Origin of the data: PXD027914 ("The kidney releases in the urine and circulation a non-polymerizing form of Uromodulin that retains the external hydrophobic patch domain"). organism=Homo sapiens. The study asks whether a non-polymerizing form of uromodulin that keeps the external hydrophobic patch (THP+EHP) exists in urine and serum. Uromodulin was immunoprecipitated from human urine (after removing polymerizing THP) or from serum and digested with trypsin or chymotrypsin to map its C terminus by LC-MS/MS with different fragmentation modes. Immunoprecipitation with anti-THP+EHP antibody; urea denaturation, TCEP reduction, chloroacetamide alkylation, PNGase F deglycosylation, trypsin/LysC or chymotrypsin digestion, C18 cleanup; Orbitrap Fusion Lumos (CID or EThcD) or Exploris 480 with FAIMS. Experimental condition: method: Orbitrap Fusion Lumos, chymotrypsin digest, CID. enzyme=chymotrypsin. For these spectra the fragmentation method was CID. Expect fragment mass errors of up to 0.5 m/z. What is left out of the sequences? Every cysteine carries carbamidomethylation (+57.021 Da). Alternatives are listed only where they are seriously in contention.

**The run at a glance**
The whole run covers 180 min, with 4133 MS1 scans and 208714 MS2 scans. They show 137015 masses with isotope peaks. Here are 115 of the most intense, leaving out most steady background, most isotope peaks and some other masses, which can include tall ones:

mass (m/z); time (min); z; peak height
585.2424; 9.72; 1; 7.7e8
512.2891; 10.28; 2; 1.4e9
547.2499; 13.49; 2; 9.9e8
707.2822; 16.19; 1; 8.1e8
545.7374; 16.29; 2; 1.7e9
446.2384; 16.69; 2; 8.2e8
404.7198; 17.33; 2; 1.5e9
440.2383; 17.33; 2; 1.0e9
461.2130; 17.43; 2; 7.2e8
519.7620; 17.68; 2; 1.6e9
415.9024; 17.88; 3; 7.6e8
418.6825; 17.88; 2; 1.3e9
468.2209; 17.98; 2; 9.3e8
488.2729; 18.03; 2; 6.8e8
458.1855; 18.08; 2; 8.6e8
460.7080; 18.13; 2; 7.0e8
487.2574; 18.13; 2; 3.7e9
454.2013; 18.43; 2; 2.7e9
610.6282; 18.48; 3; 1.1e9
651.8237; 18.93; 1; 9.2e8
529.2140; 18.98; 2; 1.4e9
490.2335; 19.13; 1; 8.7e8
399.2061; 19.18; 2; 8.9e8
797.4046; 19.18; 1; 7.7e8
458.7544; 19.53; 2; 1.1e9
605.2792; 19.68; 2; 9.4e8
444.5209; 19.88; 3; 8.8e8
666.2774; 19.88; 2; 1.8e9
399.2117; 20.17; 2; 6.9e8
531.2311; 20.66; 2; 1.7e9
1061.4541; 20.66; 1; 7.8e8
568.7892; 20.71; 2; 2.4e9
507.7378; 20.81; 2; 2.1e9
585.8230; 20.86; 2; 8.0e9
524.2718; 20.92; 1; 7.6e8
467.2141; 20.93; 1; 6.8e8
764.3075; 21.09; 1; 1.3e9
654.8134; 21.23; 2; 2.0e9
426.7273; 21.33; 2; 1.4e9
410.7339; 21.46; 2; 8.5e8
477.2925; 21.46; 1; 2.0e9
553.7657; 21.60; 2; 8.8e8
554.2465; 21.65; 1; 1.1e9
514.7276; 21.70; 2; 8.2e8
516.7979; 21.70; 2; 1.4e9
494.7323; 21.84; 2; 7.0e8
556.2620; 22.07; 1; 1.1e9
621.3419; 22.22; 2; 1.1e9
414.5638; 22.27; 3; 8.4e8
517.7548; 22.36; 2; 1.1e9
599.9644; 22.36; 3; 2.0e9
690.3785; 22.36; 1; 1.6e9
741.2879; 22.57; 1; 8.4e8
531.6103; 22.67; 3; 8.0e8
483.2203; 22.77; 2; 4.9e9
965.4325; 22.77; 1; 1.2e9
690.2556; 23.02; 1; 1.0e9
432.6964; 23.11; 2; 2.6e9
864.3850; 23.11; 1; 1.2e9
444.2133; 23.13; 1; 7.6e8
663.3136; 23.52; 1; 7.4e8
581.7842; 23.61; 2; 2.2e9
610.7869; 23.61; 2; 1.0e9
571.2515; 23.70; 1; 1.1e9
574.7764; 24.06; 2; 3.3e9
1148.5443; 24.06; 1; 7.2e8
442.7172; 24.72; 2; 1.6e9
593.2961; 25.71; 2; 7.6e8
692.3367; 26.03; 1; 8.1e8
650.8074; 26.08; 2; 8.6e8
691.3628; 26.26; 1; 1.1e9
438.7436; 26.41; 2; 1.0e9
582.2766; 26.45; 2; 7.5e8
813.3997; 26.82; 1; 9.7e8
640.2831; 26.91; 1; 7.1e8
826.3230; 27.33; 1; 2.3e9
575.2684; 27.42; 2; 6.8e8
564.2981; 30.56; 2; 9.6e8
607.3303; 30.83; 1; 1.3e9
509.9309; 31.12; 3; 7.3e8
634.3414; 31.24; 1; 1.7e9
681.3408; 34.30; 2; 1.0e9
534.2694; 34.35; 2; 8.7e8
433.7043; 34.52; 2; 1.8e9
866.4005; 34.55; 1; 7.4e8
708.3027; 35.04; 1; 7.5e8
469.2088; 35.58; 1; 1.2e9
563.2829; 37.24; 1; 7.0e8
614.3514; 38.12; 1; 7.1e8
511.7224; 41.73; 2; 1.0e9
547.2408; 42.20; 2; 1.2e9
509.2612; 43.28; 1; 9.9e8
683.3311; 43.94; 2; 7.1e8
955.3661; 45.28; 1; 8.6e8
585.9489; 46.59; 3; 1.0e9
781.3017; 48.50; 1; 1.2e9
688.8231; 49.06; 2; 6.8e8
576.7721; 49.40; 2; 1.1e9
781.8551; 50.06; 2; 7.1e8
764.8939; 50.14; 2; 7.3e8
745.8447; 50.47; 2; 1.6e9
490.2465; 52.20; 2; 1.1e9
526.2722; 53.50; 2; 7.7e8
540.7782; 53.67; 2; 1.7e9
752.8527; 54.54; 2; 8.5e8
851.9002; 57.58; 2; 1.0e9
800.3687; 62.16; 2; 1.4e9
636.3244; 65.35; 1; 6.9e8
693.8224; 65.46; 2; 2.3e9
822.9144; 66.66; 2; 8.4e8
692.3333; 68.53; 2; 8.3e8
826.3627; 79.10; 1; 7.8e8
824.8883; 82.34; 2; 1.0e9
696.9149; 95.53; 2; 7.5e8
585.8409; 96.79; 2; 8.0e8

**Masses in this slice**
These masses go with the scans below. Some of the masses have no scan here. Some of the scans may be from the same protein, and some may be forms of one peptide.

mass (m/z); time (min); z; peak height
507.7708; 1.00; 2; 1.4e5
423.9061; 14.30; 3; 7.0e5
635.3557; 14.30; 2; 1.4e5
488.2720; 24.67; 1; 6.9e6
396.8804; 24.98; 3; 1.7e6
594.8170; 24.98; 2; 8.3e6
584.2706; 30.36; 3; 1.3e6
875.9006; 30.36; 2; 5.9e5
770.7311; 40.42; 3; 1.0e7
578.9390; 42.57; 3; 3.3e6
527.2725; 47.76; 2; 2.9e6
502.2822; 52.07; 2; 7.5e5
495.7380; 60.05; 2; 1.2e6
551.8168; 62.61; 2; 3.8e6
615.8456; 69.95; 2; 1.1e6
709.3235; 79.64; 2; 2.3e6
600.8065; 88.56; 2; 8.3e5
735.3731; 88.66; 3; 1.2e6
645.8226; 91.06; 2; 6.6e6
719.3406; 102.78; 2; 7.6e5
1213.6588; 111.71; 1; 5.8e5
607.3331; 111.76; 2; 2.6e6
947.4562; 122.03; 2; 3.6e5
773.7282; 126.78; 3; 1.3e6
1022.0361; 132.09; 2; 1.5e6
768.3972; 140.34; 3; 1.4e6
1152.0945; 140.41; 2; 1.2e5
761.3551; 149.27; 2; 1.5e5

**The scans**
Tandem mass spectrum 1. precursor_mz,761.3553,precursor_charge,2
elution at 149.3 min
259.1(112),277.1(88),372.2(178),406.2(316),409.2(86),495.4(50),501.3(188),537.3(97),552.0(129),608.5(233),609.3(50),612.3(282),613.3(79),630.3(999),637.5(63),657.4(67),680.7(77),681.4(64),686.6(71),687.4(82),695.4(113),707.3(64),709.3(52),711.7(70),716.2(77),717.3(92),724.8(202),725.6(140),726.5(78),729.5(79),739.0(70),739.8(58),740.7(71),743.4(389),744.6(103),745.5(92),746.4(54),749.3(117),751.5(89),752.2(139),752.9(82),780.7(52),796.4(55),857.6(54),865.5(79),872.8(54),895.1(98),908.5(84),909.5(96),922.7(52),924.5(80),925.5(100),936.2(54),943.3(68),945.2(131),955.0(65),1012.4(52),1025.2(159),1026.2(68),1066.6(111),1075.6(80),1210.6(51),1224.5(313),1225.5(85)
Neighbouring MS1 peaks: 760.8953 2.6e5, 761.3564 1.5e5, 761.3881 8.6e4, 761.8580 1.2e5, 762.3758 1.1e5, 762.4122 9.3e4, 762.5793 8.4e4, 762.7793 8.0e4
First choice: IAIPDFGTGAMENW
ID confidence: medium, 75%
Next best: none of these [very low, 25%]
Marked peaks:
707.3	y6
865.5	y8
1012.4	y9
1224.5	y11
657.4	b6
943.3	b10
925.5	b10-H2O
752.2	p-H2O++
1225.5	y11 isotope

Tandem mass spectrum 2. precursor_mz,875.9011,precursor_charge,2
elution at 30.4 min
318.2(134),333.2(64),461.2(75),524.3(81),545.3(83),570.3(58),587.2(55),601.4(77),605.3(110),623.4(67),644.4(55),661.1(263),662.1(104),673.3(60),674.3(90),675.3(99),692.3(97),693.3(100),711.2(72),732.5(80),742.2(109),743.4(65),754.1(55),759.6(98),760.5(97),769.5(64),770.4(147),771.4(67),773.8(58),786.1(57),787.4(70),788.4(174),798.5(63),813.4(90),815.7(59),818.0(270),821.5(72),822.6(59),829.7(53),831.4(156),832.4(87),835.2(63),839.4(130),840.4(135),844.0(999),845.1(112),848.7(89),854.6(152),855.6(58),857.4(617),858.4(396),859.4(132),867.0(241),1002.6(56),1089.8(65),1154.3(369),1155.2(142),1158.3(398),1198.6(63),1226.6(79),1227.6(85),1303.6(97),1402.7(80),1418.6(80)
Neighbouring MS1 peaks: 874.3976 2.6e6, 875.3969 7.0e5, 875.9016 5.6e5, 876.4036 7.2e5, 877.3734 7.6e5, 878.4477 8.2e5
First choice: SNM[Oxidation]PVAKEESVDDKW
ID confidence: fairly high, 90%
Marked peaks:
333.2	y2
1402.7	y12
545.3	b5
1002.6	b9
1303.6	b12
1418.6	b13
867.0	p-H2O++

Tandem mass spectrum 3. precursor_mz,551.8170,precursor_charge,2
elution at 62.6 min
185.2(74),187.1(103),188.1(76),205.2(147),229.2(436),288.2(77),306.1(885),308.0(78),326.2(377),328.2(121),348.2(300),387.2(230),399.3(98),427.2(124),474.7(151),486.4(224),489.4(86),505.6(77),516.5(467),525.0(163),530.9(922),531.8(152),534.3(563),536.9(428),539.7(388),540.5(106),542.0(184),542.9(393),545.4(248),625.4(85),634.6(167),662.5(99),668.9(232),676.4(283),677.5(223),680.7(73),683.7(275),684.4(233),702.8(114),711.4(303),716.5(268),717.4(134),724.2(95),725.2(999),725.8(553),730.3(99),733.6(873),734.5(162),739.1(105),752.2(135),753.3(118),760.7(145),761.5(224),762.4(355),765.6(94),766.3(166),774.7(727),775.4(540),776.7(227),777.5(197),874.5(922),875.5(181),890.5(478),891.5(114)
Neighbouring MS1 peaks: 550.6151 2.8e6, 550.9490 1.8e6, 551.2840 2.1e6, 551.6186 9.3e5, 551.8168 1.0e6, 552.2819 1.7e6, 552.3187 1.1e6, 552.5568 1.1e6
First choice: VLDVQRYPL
ID confidence: high, 99%
Marked peaks:
229.2	y2
676.4	y5
775.4	y6
890.5	y7
328.2	b3
427.2	b4
711.4	b6
874.5	b7
185.2	a2
399.3	a4
542.9	p-H2O++
875.5	b7 isotope
891.5	y7 isotope

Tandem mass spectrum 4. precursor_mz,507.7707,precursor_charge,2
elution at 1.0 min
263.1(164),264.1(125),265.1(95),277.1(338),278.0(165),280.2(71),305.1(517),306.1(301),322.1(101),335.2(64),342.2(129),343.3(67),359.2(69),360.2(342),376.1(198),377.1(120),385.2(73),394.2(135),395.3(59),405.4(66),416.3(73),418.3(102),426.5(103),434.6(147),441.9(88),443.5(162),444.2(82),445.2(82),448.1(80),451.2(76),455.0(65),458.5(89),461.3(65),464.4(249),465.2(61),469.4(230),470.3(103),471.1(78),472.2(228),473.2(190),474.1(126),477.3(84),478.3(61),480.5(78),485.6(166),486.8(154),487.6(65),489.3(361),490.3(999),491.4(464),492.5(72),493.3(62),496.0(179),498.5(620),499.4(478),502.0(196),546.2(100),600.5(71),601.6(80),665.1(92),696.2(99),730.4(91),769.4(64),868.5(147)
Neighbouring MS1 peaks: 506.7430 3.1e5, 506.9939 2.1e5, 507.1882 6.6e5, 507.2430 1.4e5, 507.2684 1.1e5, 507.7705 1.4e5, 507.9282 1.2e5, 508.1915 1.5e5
First choice: KRPSGDQVQ
ID confidence: high, 98%
Marked peaks:
489.3	y4
546.2	y5
730.4	y7
469.4	b4
769.4	b7
868.5	b8
451.2	b4-H2O
498.5	p-H2O++

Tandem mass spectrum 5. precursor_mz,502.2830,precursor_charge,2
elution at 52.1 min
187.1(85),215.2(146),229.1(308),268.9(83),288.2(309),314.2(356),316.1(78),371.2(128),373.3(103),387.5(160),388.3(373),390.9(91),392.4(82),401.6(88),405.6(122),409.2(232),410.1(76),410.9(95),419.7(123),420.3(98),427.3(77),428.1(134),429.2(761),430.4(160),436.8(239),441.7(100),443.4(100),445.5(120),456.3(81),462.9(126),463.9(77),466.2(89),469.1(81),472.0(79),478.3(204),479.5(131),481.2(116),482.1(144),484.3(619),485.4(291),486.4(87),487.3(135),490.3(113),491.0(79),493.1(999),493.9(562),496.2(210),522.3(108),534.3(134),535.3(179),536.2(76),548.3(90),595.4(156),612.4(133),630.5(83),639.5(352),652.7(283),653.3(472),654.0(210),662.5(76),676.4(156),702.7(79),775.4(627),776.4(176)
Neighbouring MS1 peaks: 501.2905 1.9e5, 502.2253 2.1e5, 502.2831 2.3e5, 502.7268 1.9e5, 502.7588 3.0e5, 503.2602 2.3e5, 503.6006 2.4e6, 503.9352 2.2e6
Against scan 3, the neutral mass is about 99.07 Da lighter. Recurring here: scan 3's y5 and y6. Moved by the same mass: that scan's b6 to 612.4 (b5 here).
First choice: LDVQRYPL
ID confidence: high, 99%
Marked peaks:
548.3	y4
676.4	y5
775.4	y6
456.3	b4
612.4	b5
229.1	y2 or b2
388.3	y6++ or b6++
493.1	p-H2O++
776.4	y6 isotope

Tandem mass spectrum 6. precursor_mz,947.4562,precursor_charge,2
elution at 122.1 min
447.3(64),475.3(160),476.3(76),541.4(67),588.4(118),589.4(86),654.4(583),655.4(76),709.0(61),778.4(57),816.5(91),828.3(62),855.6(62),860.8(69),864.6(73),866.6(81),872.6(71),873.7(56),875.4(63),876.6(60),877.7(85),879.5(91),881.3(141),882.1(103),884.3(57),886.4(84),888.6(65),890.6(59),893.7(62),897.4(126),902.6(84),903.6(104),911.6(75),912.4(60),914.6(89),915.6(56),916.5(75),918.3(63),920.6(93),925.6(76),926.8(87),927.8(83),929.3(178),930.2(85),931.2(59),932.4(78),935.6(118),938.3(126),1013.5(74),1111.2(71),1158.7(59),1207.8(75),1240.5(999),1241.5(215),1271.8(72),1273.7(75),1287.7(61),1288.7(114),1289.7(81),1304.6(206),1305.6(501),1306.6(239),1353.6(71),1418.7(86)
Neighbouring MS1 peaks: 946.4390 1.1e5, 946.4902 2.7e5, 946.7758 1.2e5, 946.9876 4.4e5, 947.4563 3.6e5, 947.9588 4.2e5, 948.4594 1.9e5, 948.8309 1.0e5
First choice: LDKIAIPDFGTGAM[Oxidation]ENW
ID confidence: fairly high, 90%
Marked peaks:
881.3	y8
1240.5	y11
1353.6	y12
541.4	b5
654.4	b6
866.6	b8
1013.5	b9
938.3	p-H2O++
655.4	b6 isotope
1241.5	y11 isotope

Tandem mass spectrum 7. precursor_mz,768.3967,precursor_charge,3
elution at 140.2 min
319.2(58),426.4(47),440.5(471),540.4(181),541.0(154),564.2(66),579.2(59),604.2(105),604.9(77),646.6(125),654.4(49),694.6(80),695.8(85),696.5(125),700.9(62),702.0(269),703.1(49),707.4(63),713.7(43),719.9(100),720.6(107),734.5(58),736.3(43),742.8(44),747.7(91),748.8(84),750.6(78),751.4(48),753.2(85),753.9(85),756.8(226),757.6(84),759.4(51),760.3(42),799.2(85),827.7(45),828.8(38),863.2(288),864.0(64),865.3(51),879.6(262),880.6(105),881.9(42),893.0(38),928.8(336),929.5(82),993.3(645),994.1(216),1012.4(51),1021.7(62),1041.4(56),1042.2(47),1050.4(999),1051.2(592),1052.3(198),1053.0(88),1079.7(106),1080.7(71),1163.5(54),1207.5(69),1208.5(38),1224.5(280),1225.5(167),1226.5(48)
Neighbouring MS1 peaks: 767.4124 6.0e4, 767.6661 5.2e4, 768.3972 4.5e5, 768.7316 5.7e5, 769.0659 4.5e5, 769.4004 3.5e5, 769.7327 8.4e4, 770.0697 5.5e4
First choice: SLPKLDKIAIPDFGTGAMENW
ID confidence: high, 99%
Marked peaks:
319.2	y2
579.2	y4
707.4	y6
865.3	y8
1012.4	y9
1224.5	y11
702.0	y19+++
426.4	b4
654.4	b6
1079.7	b10
540.4	b10++
646.6	b12++
719.9	b13++
799.2	b15++
827.7	b16++
863.2	b17++
928.8	b18++
993.3	b19++
1050.4	b20++
1080.7	b10 isotope
1225.5	y11 isotope

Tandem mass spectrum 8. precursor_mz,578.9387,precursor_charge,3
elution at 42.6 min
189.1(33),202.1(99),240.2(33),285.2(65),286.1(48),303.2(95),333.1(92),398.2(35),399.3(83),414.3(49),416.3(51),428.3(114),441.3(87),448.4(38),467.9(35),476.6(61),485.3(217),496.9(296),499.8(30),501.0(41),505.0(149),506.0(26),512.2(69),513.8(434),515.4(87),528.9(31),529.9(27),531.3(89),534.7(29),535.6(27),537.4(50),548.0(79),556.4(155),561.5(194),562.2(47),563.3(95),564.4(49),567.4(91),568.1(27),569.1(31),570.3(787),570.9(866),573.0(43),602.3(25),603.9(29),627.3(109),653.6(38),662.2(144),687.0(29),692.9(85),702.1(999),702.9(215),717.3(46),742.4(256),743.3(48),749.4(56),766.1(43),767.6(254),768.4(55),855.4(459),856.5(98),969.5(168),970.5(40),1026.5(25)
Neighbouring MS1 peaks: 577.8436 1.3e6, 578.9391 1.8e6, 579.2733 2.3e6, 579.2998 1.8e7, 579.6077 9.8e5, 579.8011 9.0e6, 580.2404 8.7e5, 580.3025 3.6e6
First choice: SNMPVAKEESVDDKW
ID confidence: high, 99%
Marked peaks:
563.3	y4
662.2	y5
749.4	y6
603.9	y10++
767.6	y13++
202.1	b2
537.4	b10++
766.1	b14++
969.5	b9-NH3
333.1	b3 or y2
692.9	b13-H2O++ or y12-H2O++
702.1	y12++ or b13++
970.5	b9-NH3 isotope

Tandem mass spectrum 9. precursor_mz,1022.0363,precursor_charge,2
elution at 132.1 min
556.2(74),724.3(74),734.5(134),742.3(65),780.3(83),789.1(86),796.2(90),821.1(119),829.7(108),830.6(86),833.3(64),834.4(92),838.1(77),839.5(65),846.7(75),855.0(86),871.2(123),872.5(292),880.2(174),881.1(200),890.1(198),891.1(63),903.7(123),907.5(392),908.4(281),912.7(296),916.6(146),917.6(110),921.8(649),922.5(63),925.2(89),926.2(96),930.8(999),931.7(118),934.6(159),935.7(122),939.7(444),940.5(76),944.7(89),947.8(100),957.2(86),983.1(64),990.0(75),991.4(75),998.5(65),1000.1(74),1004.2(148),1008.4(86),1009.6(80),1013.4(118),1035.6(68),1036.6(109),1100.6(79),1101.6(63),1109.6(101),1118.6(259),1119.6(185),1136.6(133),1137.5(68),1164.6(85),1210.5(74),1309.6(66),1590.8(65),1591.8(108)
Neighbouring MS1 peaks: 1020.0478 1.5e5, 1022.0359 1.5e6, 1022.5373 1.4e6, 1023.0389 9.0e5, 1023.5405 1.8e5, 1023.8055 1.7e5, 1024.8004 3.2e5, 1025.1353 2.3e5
First choice: SSHPIIVTVTTPDEITSVF
ID confidence: fairly high, 90%
Marked peaks:
907.5	y8
1008.4	y9
1109.6	y10
1309.6	y12
734.5	b7
934.6	b9
1035.6	b10
1136.6	b11
1590.8	b15
796.2	b15++
890.1	b17++
939.7	b18++
926.2	y17-H2O++
916.6	b9-H2O
1118.6	b11-H2O
930.8	b18-H2O++
1013.4	p-H2O++
908.4	y8 isotope
917.6	b9-H2O isotope
935.7	b9 isotope
1119.6	b11-H2O isotope
1137.5	b11 isotope

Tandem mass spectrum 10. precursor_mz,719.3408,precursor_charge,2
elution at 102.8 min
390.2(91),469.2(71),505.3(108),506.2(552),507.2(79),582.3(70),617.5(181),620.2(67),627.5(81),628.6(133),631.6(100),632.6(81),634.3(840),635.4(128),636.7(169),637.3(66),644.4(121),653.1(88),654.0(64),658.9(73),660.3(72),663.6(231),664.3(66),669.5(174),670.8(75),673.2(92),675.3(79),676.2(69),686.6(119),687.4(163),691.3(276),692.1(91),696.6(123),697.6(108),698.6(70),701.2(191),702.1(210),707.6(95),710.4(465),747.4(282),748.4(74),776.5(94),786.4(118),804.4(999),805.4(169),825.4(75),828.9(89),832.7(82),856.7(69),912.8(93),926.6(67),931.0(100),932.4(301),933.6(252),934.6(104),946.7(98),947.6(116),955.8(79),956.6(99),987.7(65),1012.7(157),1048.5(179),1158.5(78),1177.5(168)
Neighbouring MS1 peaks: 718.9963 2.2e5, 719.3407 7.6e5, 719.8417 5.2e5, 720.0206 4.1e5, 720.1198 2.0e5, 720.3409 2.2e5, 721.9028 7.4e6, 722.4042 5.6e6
First choice: M[Oxidation]LEDWIKPENF
ID confidence: high, 99%
Marked peaks:
506.2	y4
634.3	y5
747.4	y6
1048.5	y8
1177.5	y9
390.2	b3
505.3	b4
691.3	b5
804.4	b6
932.4	b7
1158.5	b9
673.2	b5-H2O
786.4	b6-H2O
710.4	p-H2O++
507.2	y4 isotope
635.4	y5 isotope
692.1	b5 isotope
748.4	y6 isotope
805.4	b6 isotope

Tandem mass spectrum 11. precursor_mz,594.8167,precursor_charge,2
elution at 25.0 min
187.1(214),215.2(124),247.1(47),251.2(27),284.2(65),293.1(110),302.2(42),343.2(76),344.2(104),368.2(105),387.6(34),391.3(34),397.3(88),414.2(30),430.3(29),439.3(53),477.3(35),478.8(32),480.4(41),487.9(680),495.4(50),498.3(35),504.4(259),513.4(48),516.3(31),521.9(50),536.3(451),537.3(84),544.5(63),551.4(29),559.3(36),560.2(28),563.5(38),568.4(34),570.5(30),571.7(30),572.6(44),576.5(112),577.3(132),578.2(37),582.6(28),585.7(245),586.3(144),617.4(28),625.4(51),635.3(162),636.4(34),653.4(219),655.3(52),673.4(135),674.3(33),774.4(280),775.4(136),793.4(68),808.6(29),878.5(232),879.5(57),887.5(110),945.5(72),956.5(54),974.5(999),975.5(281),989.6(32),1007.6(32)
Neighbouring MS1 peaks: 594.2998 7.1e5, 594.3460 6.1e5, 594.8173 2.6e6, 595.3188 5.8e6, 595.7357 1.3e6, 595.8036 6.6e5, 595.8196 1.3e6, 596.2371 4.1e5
First choice: TISITHPKEY
ID confidence: high, 99%
Marked peaks:
439.3	y3
536.3	y4
673.4	y5
774.4	y6
887.5	y7
974.5	y8
487.9	y8++
215.2	b2
302.2	b3
516.3	b5
653.4	b6
878.5	b8
1007.6	b9
504.4	b9++
293.1	y2-H2O
655.3	y5-H2O
956.5	y8-H2O
284.2	b3-H2O
397.3	b4-H2O
498.3	b5-H2O
635.3	b6-H2O
989.6	b9-H2O
187.1	a2
625.4	a6
585.7	p-H2O++
537.3	y4 isotope
636.4	b6-H2O isotope
674.3	y5 isotope
775.4	y6 isotope
879.5	b8 isotope
975.5	y8 isotope

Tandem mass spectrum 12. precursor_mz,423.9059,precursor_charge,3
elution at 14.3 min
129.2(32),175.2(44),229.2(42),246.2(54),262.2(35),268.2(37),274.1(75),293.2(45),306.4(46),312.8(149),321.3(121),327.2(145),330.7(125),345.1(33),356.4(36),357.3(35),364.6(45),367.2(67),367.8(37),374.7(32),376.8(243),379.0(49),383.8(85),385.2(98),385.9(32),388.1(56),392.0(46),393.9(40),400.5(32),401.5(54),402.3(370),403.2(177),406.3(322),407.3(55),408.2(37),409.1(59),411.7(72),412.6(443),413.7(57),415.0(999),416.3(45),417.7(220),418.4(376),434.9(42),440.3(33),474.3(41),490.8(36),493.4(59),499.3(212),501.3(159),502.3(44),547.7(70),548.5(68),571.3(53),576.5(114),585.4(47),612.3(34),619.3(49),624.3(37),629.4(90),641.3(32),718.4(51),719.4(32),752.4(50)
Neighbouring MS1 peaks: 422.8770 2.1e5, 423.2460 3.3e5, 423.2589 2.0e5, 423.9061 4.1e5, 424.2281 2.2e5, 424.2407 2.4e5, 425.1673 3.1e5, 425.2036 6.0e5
First choice: KRPSGDQVQVR
ID confidence: high, 99%
Marked peaks:
175.2	y1
274.1	y2
402.3	y3
501.3	y4
629.4	y5
571.3	y10++
641.3	b6
321.3	b6++
385.2	b7++ or y3-NH3
502.3	y4 isotope

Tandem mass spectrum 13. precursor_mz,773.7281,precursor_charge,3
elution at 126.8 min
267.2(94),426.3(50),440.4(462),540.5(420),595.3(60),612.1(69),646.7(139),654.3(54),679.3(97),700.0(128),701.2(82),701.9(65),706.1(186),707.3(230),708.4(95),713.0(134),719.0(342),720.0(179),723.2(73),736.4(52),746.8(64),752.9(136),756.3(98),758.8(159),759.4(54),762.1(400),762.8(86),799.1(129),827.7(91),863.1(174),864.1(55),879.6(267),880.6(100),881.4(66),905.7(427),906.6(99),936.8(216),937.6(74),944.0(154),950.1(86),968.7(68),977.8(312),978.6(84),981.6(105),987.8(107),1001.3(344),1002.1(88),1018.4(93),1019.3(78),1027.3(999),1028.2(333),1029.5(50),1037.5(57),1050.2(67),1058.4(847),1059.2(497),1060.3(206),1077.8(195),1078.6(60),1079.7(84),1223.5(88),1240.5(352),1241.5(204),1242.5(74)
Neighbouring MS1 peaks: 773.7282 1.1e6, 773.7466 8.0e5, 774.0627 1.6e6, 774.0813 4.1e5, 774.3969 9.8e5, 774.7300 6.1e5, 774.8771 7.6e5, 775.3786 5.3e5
Against scan 7, the neutral mass is about 15.99 Da heavier. Shared peaks include scan 7's b4, b6, b10, b10++, b12++, b15++, b16++ and b17++. Shifted by that mass, divided by the ion's charge: scan 7's b18++ to 936.8, b19++ to 1001.3, b20++ to 1058.4, y4 to 595.3, y6 to 723.2.
First choice: SLPKLDKIAIPDFGTGAM[Oxidation]ENW
ID confidence: high, 99%
Marked peaks:
595.3	y4
723.2	y6
1240.5	y11
707.3	y19+++
426.3	b4
654.3	b6
1079.7	b10
540.5	b10++
646.7	b12++
799.1	b15++
827.7	b16++
863.1	b17++
936.8	b18++
1001.3	b19++
1058.4	b20++
1223.5	y11-NH3
706.1	y6-NH3 or b20+++
1241.5	y11 isotope

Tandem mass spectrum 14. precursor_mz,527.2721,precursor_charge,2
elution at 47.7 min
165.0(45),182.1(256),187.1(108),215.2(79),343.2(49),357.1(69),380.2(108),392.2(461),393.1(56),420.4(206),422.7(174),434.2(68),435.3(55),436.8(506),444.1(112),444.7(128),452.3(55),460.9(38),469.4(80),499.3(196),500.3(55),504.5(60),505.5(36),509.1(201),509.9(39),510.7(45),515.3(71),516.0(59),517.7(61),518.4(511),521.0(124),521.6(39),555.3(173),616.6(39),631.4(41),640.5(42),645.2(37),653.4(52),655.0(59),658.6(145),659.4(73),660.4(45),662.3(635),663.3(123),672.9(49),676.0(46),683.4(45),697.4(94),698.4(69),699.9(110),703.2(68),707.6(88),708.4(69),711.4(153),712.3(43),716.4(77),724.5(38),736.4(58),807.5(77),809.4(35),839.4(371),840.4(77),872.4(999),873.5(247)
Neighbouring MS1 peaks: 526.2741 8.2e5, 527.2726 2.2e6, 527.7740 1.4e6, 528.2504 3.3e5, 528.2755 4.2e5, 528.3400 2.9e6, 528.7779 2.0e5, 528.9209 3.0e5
First choice: DVQRYPLY
ID confidence: high, 99%
Marked peaks:
182.1	y1
392.2	y3
555.3	y4
711.4	y5
839.4	y6
420.4	y6++
215.2	b2
343.2	b3
499.3	b4
662.3	b5
380.2	b6++
872.4	b7
436.8	b7++
645.2	b5-NH3
187.1	a2
518.4	p-H2O++
393.1	y3 isotope
500.3	b4 isotope
663.3	b5 isotope
712.3	y5 isotope
840.4	y6 isotope
873.5	b7 isotope

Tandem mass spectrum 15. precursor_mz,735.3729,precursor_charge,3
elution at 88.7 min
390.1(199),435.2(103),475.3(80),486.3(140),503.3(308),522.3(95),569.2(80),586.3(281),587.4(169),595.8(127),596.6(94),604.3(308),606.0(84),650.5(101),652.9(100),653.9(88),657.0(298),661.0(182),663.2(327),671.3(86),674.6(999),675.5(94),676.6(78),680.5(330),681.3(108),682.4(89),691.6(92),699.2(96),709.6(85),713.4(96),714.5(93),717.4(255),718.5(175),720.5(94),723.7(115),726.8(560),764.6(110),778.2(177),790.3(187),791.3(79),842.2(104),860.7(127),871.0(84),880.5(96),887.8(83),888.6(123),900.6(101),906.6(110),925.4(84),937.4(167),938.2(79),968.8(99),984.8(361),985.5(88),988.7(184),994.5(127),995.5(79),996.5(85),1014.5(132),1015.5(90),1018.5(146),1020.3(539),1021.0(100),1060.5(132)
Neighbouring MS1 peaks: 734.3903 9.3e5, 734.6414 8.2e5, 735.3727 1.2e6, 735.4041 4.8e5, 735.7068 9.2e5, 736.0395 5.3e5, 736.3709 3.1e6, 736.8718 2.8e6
First choice: LGCVDIKDLPVSEQQERAF
ID confidence: high, 99%
Marked peaks:
522.3	y4
650.5	y5
994.5	y8
595.8	y10++
937.4	y16++
1014.5	b9
606.0	b11++
842.2	b15++
906.6	b16++
984.8	b17++
1020.3	b18++
680.5	b18+++
778.2	y6 or b14++
995.5	y8 isotope
1015.5	b9 isotope

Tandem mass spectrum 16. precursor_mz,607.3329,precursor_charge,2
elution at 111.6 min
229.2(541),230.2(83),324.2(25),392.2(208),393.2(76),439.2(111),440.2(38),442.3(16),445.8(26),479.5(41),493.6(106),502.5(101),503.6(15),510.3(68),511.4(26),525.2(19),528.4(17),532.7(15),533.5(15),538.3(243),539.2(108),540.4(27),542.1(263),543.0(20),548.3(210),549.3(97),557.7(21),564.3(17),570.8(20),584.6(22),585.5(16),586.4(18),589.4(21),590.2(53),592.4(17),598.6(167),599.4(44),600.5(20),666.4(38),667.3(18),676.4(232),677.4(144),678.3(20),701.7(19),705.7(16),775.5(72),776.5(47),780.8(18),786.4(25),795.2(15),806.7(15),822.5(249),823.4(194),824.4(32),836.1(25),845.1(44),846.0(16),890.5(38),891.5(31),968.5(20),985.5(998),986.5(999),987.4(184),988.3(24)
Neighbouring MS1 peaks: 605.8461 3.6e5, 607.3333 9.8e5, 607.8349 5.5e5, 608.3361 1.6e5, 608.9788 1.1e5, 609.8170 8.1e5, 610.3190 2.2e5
Compared with scan 3, this peptide measures about 111.03 Da heavier. The peaks in common include that scan's y2, y5, y6 and y7. Moved by the same mass: that scan's b3 to 439.2 (b4 here), b4 to 538.3 (b5 here), b6 to 822.5 (b7 here), b7 to 985.5 (b8 here).
First choice: [Gln->pyro-Glu]-QVLDVQRYPL
ID confidence: high, 99%
Marked peaks:
229.2	y2
392.2	y3
548.3	y4
676.4	y5
775.5	y6
890.5	y7
445.8	y7++
502.5	y8++
324.2	b3
439.2	b4
538.3	b5
666.4	b6
822.5	b7
985.5	b8
542.1	b9++
986.5	y8-NH3
510.3	a5
598.6	p-H2O++
393.2	y3 isotope
440.2	b4 isotope
539.2	b5 isotope
549.3	y4 isotope
667.3	b6 isotope
987.4	y8-NH3 isotope

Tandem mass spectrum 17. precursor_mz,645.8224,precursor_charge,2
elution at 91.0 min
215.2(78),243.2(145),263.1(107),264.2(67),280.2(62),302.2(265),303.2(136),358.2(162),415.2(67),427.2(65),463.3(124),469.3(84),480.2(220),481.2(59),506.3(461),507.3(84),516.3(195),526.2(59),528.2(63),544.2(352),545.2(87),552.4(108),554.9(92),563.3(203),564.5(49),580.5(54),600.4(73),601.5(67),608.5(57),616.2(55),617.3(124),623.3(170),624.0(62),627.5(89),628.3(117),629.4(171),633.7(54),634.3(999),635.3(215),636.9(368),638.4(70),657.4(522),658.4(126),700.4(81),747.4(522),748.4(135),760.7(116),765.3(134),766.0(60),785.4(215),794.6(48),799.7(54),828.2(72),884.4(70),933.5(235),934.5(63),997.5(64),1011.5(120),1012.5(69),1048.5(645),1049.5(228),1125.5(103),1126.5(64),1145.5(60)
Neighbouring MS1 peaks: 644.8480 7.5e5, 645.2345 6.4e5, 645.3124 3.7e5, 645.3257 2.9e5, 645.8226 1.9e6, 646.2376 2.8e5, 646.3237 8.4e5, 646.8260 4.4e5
Relative to scan 10, this peptide measures about 147.04 Da lighter. Shared peaks include scan 10's y4, y5, y6 and y8. Moved by the same mass: scan 10's b3 to 243.2 (b2 here), b4 to 358.2 (b3 here), b5 to 544.2 (b4 here), b6 to 657.4 (b5 here), b7 to 785.4 (b6 here).
First choice: LEDWIKPENF
ID confidence: high, 99%
Marked peaks:
280.2	y2
506.3	y4
634.3	y5
747.4	y6
933.5	y7
1048.5	y8
243.2	b2
358.2	b3
544.2	b4
657.4	b5
785.4	b6
1011.5	b8
1125.5	b9
563.3	b9++
263.1	y2-NH3
617.3	y5-NH3
526.2	b4-H2O
215.2	a2
516.3	a4
636.9	p-H2O++
507.3	y4 isotope
545.2	b4 isotope
635.3	y5 isotope
658.4	b5 isotope
748.4	y6 isotope
934.5	y7 isotope
1012.5	b8 isotope
1049.5	y8 isotope
1126.5	b9 isotope

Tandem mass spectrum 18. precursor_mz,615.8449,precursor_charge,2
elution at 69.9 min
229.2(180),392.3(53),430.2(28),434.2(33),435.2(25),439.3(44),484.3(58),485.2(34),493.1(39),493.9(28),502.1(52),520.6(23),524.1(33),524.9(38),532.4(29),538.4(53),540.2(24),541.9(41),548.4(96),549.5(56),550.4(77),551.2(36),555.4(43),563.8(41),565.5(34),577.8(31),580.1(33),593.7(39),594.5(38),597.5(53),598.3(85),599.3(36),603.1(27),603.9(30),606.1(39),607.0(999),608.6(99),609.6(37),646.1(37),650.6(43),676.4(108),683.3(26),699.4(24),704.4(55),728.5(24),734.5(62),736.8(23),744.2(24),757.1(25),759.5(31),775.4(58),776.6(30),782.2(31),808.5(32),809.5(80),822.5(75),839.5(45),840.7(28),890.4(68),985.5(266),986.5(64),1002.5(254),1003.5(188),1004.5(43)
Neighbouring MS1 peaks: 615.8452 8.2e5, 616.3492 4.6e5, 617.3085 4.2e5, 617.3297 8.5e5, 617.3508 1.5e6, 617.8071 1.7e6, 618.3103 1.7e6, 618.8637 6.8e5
Against scan 16, this peptide measures about 17.02 Da heavier. Shared peaks include scan 16's y2, y3, y4, y5, y6 and y7. Shifted by that mass: scan 16's b5 to 555.4, b6 to 683.3, b7 to 839.5, b8 to 1002.5.
First choice: QVLDVQRYPL
ID confidence: high, 99%
Marked peaks:
229.2	y2
392.3	y3
548.4	y4
676.4	y5
775.4	y6
890.4	y7
555.4	b5
683.3	b6
839.5	b7
1002.5	b8
439.3	b4-NH3
538.4	b5-NH3
822.5	b7-NH3
985.5	b8-NH3 or y8-H2O
607.0	p-H2O++
776.6	y6 isotope
840.7	b7 isotope

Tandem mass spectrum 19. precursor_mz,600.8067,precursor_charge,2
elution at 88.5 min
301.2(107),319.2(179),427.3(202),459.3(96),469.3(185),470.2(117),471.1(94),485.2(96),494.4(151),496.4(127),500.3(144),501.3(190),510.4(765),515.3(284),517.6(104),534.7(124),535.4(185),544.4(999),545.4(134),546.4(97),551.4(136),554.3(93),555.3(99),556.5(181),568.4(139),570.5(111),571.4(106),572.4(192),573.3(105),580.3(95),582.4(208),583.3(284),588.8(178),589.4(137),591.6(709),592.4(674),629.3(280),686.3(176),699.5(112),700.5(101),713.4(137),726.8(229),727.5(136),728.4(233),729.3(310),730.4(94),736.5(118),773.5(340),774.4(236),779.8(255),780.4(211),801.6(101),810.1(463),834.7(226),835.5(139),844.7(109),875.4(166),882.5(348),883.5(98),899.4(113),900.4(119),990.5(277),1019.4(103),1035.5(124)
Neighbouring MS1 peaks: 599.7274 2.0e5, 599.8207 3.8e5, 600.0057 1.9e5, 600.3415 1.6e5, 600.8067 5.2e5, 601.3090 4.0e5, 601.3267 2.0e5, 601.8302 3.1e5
First choice: LPDFVNPVHY
ID confidence: high, 99%
Marked peaks:
319.2	y2
515.3	y4
629.3	y5
728.4	y6
875.4	y7
990.5	y8
544.4	y9++
572.4	b5
686.3	b6
882.5	b8
510.4	b9++
301.2	y2-H2O
554.3	b5-H2O
591.6	p-H2O++
883.5	b8 isotope

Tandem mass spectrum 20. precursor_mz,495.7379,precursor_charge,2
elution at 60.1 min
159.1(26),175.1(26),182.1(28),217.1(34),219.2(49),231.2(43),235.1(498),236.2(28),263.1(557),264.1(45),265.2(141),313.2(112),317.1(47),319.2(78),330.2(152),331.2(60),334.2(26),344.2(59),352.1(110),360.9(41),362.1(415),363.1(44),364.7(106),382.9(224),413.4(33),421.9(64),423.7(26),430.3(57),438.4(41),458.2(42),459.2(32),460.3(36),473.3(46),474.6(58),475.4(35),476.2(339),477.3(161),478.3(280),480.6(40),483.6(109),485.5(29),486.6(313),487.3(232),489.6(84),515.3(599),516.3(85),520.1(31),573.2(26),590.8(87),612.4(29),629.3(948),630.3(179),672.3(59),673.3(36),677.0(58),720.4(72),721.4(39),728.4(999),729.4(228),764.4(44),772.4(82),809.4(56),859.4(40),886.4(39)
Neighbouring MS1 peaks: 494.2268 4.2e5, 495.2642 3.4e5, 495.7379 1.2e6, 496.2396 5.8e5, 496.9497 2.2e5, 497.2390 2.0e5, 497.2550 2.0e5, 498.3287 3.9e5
Against scan 19, the neutral mass is about 210.14 Da lighter. Recurring here: that scan's y2, y4, y5 and y6. Moved by the same mass: that scan's b5 to 362.1 (b3 here), b6 to 476.2 (b4 here), b8 to 672.3 (b6 here).
First choice: DFVNPVHY
ID confidence: high, 99%
Marked peaks:
182.1	y1
319.2	y2
515.3	y4
629.3	y5
728.4	y6
364.7	y6++
263.1	b2
362.1	b3
476.2	b4
573.2	b5
672.3	b6
809.4	b7
612.4	y5-NH3
344.2	b3-H2O
458.2	b4-H2O
235.1	a2
334.2	a3
486.6	p-H2O++
363.1	b3 isotope
516.3	y4 isotope
630.3	y5 isotope
729.4	y6 isotope

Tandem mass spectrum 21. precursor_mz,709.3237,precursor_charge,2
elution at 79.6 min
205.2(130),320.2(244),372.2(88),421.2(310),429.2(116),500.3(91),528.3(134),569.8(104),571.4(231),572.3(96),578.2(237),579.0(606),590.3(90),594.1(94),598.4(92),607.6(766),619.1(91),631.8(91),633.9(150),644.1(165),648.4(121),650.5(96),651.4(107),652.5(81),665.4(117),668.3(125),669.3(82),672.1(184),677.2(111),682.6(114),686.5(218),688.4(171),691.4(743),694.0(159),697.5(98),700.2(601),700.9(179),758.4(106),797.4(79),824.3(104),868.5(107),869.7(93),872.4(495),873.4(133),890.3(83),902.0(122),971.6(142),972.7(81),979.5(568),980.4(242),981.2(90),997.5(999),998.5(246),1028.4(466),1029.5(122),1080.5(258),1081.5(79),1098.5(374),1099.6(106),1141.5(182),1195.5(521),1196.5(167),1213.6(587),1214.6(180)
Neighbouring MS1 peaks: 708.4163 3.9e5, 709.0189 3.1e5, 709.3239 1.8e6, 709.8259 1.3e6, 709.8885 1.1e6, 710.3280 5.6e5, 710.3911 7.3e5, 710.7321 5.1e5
First choice: EFLGVNHAETDW
ID confidence: high, 99%
Marked peaks:
205.2	y1
320.2	y2
421.2	y3
758.4	y6
872.4	y7
1028.4	y9
1141.5	y10
571.4	y10++
797.4	b7
868.5	b8
997.5	b9
1098.5	b10
1213.6	b11
607.6	b11++
372.2	b3-H2O
429.2	b4-H2O
528.3	b5-H2O
979.5	b9-H2O
1080.5	b10-H2O
1195.5	b11-H2O
700.2	p-H2O++
873.4	y7 isotope
980.4	b9-H2O isotope
998.5	b9 isotope
1029.5	y9 isotope
1099.6	b10 isotope
1196.5	b11-H2O isotope
1214.6	b11 isotope

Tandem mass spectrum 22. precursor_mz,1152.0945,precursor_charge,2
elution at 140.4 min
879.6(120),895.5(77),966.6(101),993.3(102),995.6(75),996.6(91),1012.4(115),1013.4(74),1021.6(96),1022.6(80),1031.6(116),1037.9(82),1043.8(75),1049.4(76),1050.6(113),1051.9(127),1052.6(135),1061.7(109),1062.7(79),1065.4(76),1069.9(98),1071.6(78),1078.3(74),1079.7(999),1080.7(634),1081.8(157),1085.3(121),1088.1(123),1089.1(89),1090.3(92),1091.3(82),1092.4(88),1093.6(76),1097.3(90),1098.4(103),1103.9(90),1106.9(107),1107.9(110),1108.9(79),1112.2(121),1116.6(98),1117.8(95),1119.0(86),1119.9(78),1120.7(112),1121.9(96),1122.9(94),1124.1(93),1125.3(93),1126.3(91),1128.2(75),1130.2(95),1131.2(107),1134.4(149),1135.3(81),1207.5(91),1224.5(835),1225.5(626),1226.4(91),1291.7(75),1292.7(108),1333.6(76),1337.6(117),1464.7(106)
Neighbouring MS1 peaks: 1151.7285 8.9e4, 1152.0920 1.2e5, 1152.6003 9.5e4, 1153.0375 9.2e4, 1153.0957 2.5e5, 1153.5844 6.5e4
The same neutral mass as scan 7, at another charge and at about the same time. The peaks in common include scan 7's b10, y9 and y11.
First choice: SLPKLDKIAIPDFGTGAMENW
ID confidence: fairly high, 90%
Marked peaks:
1012.4	y9
1224.5	y11
1337.6	y12
895.5	b8
966.6	b9
1079.7	b10
1291.7	b12
1061.7	b10-H2O
1013.4	y9 isotope
1080.7	b10 isotope
1225.5	y11 isotope

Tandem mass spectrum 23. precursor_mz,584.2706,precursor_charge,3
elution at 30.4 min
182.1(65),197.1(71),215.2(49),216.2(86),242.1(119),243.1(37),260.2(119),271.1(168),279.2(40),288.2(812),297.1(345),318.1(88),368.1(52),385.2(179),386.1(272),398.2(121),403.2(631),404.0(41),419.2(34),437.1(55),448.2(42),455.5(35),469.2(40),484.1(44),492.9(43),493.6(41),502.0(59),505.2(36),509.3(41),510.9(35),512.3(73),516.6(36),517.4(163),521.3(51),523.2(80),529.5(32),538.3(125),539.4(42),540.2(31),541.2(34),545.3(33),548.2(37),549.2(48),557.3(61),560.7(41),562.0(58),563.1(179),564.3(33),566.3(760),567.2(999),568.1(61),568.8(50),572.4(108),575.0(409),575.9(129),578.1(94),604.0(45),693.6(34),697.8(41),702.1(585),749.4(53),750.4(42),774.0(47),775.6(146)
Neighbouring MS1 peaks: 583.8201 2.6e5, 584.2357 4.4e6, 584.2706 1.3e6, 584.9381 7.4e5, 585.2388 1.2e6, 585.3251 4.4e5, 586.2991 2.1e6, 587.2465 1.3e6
Against scan 8, this peptide measures about 16.00 Da heavier. Recurring here: that scan's y4 and y6. Shifted by that mass, divided by the ion's charge: that scan's y13++ to 775.6.
First choice: SNM[Oxidation]PVAKEESVDDKW
ID confidence: fairly high, 85%
Next best: none of these [very low, 15%]
Marked peaks:
448.2	y3
563.1	y4
749.4	y6
403.2	y10+++
702.1	y12++
775.6	y13++

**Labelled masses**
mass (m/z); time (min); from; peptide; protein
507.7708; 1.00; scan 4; KRPSGDQVQ; ENPEP
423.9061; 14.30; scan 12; KRPSGDQVQVR; ENPEP
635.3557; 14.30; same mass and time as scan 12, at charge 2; KRPSGDQVQVR; ENPEP
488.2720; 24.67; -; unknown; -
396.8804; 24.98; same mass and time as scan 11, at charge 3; TISITHPKEY; ENPEP
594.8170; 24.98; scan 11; TISITHPKEY; ENPEP
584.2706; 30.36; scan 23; SNM[Oxidation]PVAKEESVDDKW; ENPEP
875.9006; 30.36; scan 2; SNM[Oxidation]PVAKEESVDDKW; ENPEP
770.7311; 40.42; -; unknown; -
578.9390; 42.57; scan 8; SNMPVAKEESVDDKW; ENPEP
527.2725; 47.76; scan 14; DVQRYPLY; B4GALT1
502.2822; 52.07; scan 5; LDVQRYPL; B4GALT1
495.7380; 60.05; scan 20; DFVNPVHY; ENPEP
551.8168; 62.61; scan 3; VLDVQRYPL; B4GALT1
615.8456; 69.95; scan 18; QVLDVQRYPL; B4GALT1
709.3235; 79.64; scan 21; EFLGVNHAETDW; ENPEP
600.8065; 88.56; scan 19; LPDFVNPVHY; ENPEP
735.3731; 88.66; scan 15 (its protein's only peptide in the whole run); LGCVDIKDLPVSEQQERAF; PSMD13 (rests on one peptide)
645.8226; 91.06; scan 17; LEDWIKPENF; ENPEP
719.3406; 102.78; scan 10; M[Oxidation]LEDWIKPENF; ENPEP
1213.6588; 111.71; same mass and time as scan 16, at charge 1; [Gln->pyro-Glu]-QVLDVQRYPL; B4GALT1
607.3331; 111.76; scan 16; [Gln->pyro-Glu]-QVLDVQRYPL; B4GALT1
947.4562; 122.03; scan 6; LDKIAIPDFGTGAM[Oxidation]ENW; ENPEP
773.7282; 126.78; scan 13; SLPKLDKIAIPDFGTGAM[Oxidation]ENW; ENPEP
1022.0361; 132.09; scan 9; SSHPIIVTVTTPDEITSVF; ENPEP
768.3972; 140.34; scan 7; SLPKLDKIAIPDFGTGAMENW; ENPEP
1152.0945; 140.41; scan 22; SLPKLDKIAIPDFGTGAMENW; ENPEP
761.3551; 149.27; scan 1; IAIPDFGTGAMENW (uncertain); ENPEP, if the peptide is right

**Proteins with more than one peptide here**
- Scans 2, 4, 6, 7, 8, 9, 10, 11, 12, 13, 17, 19, 20, 21, 22 and 23: 12 peptides of Glutamyl aminopeptidase (ENPEP, Q07075). These scans cover residues 93-102, 148-158, 244-253, 257-271, 342-362, 423-434, 456-474 and 488-498 of its 957 residues. Scan 1 may belong here too.
- Scans 3, 5, 14, 16 and 18: 4 peptides of Beta-1,4-galactosyltransferase 1 (B4GALT1, P15291). These scans cover residues 377-387 of its 398 residues.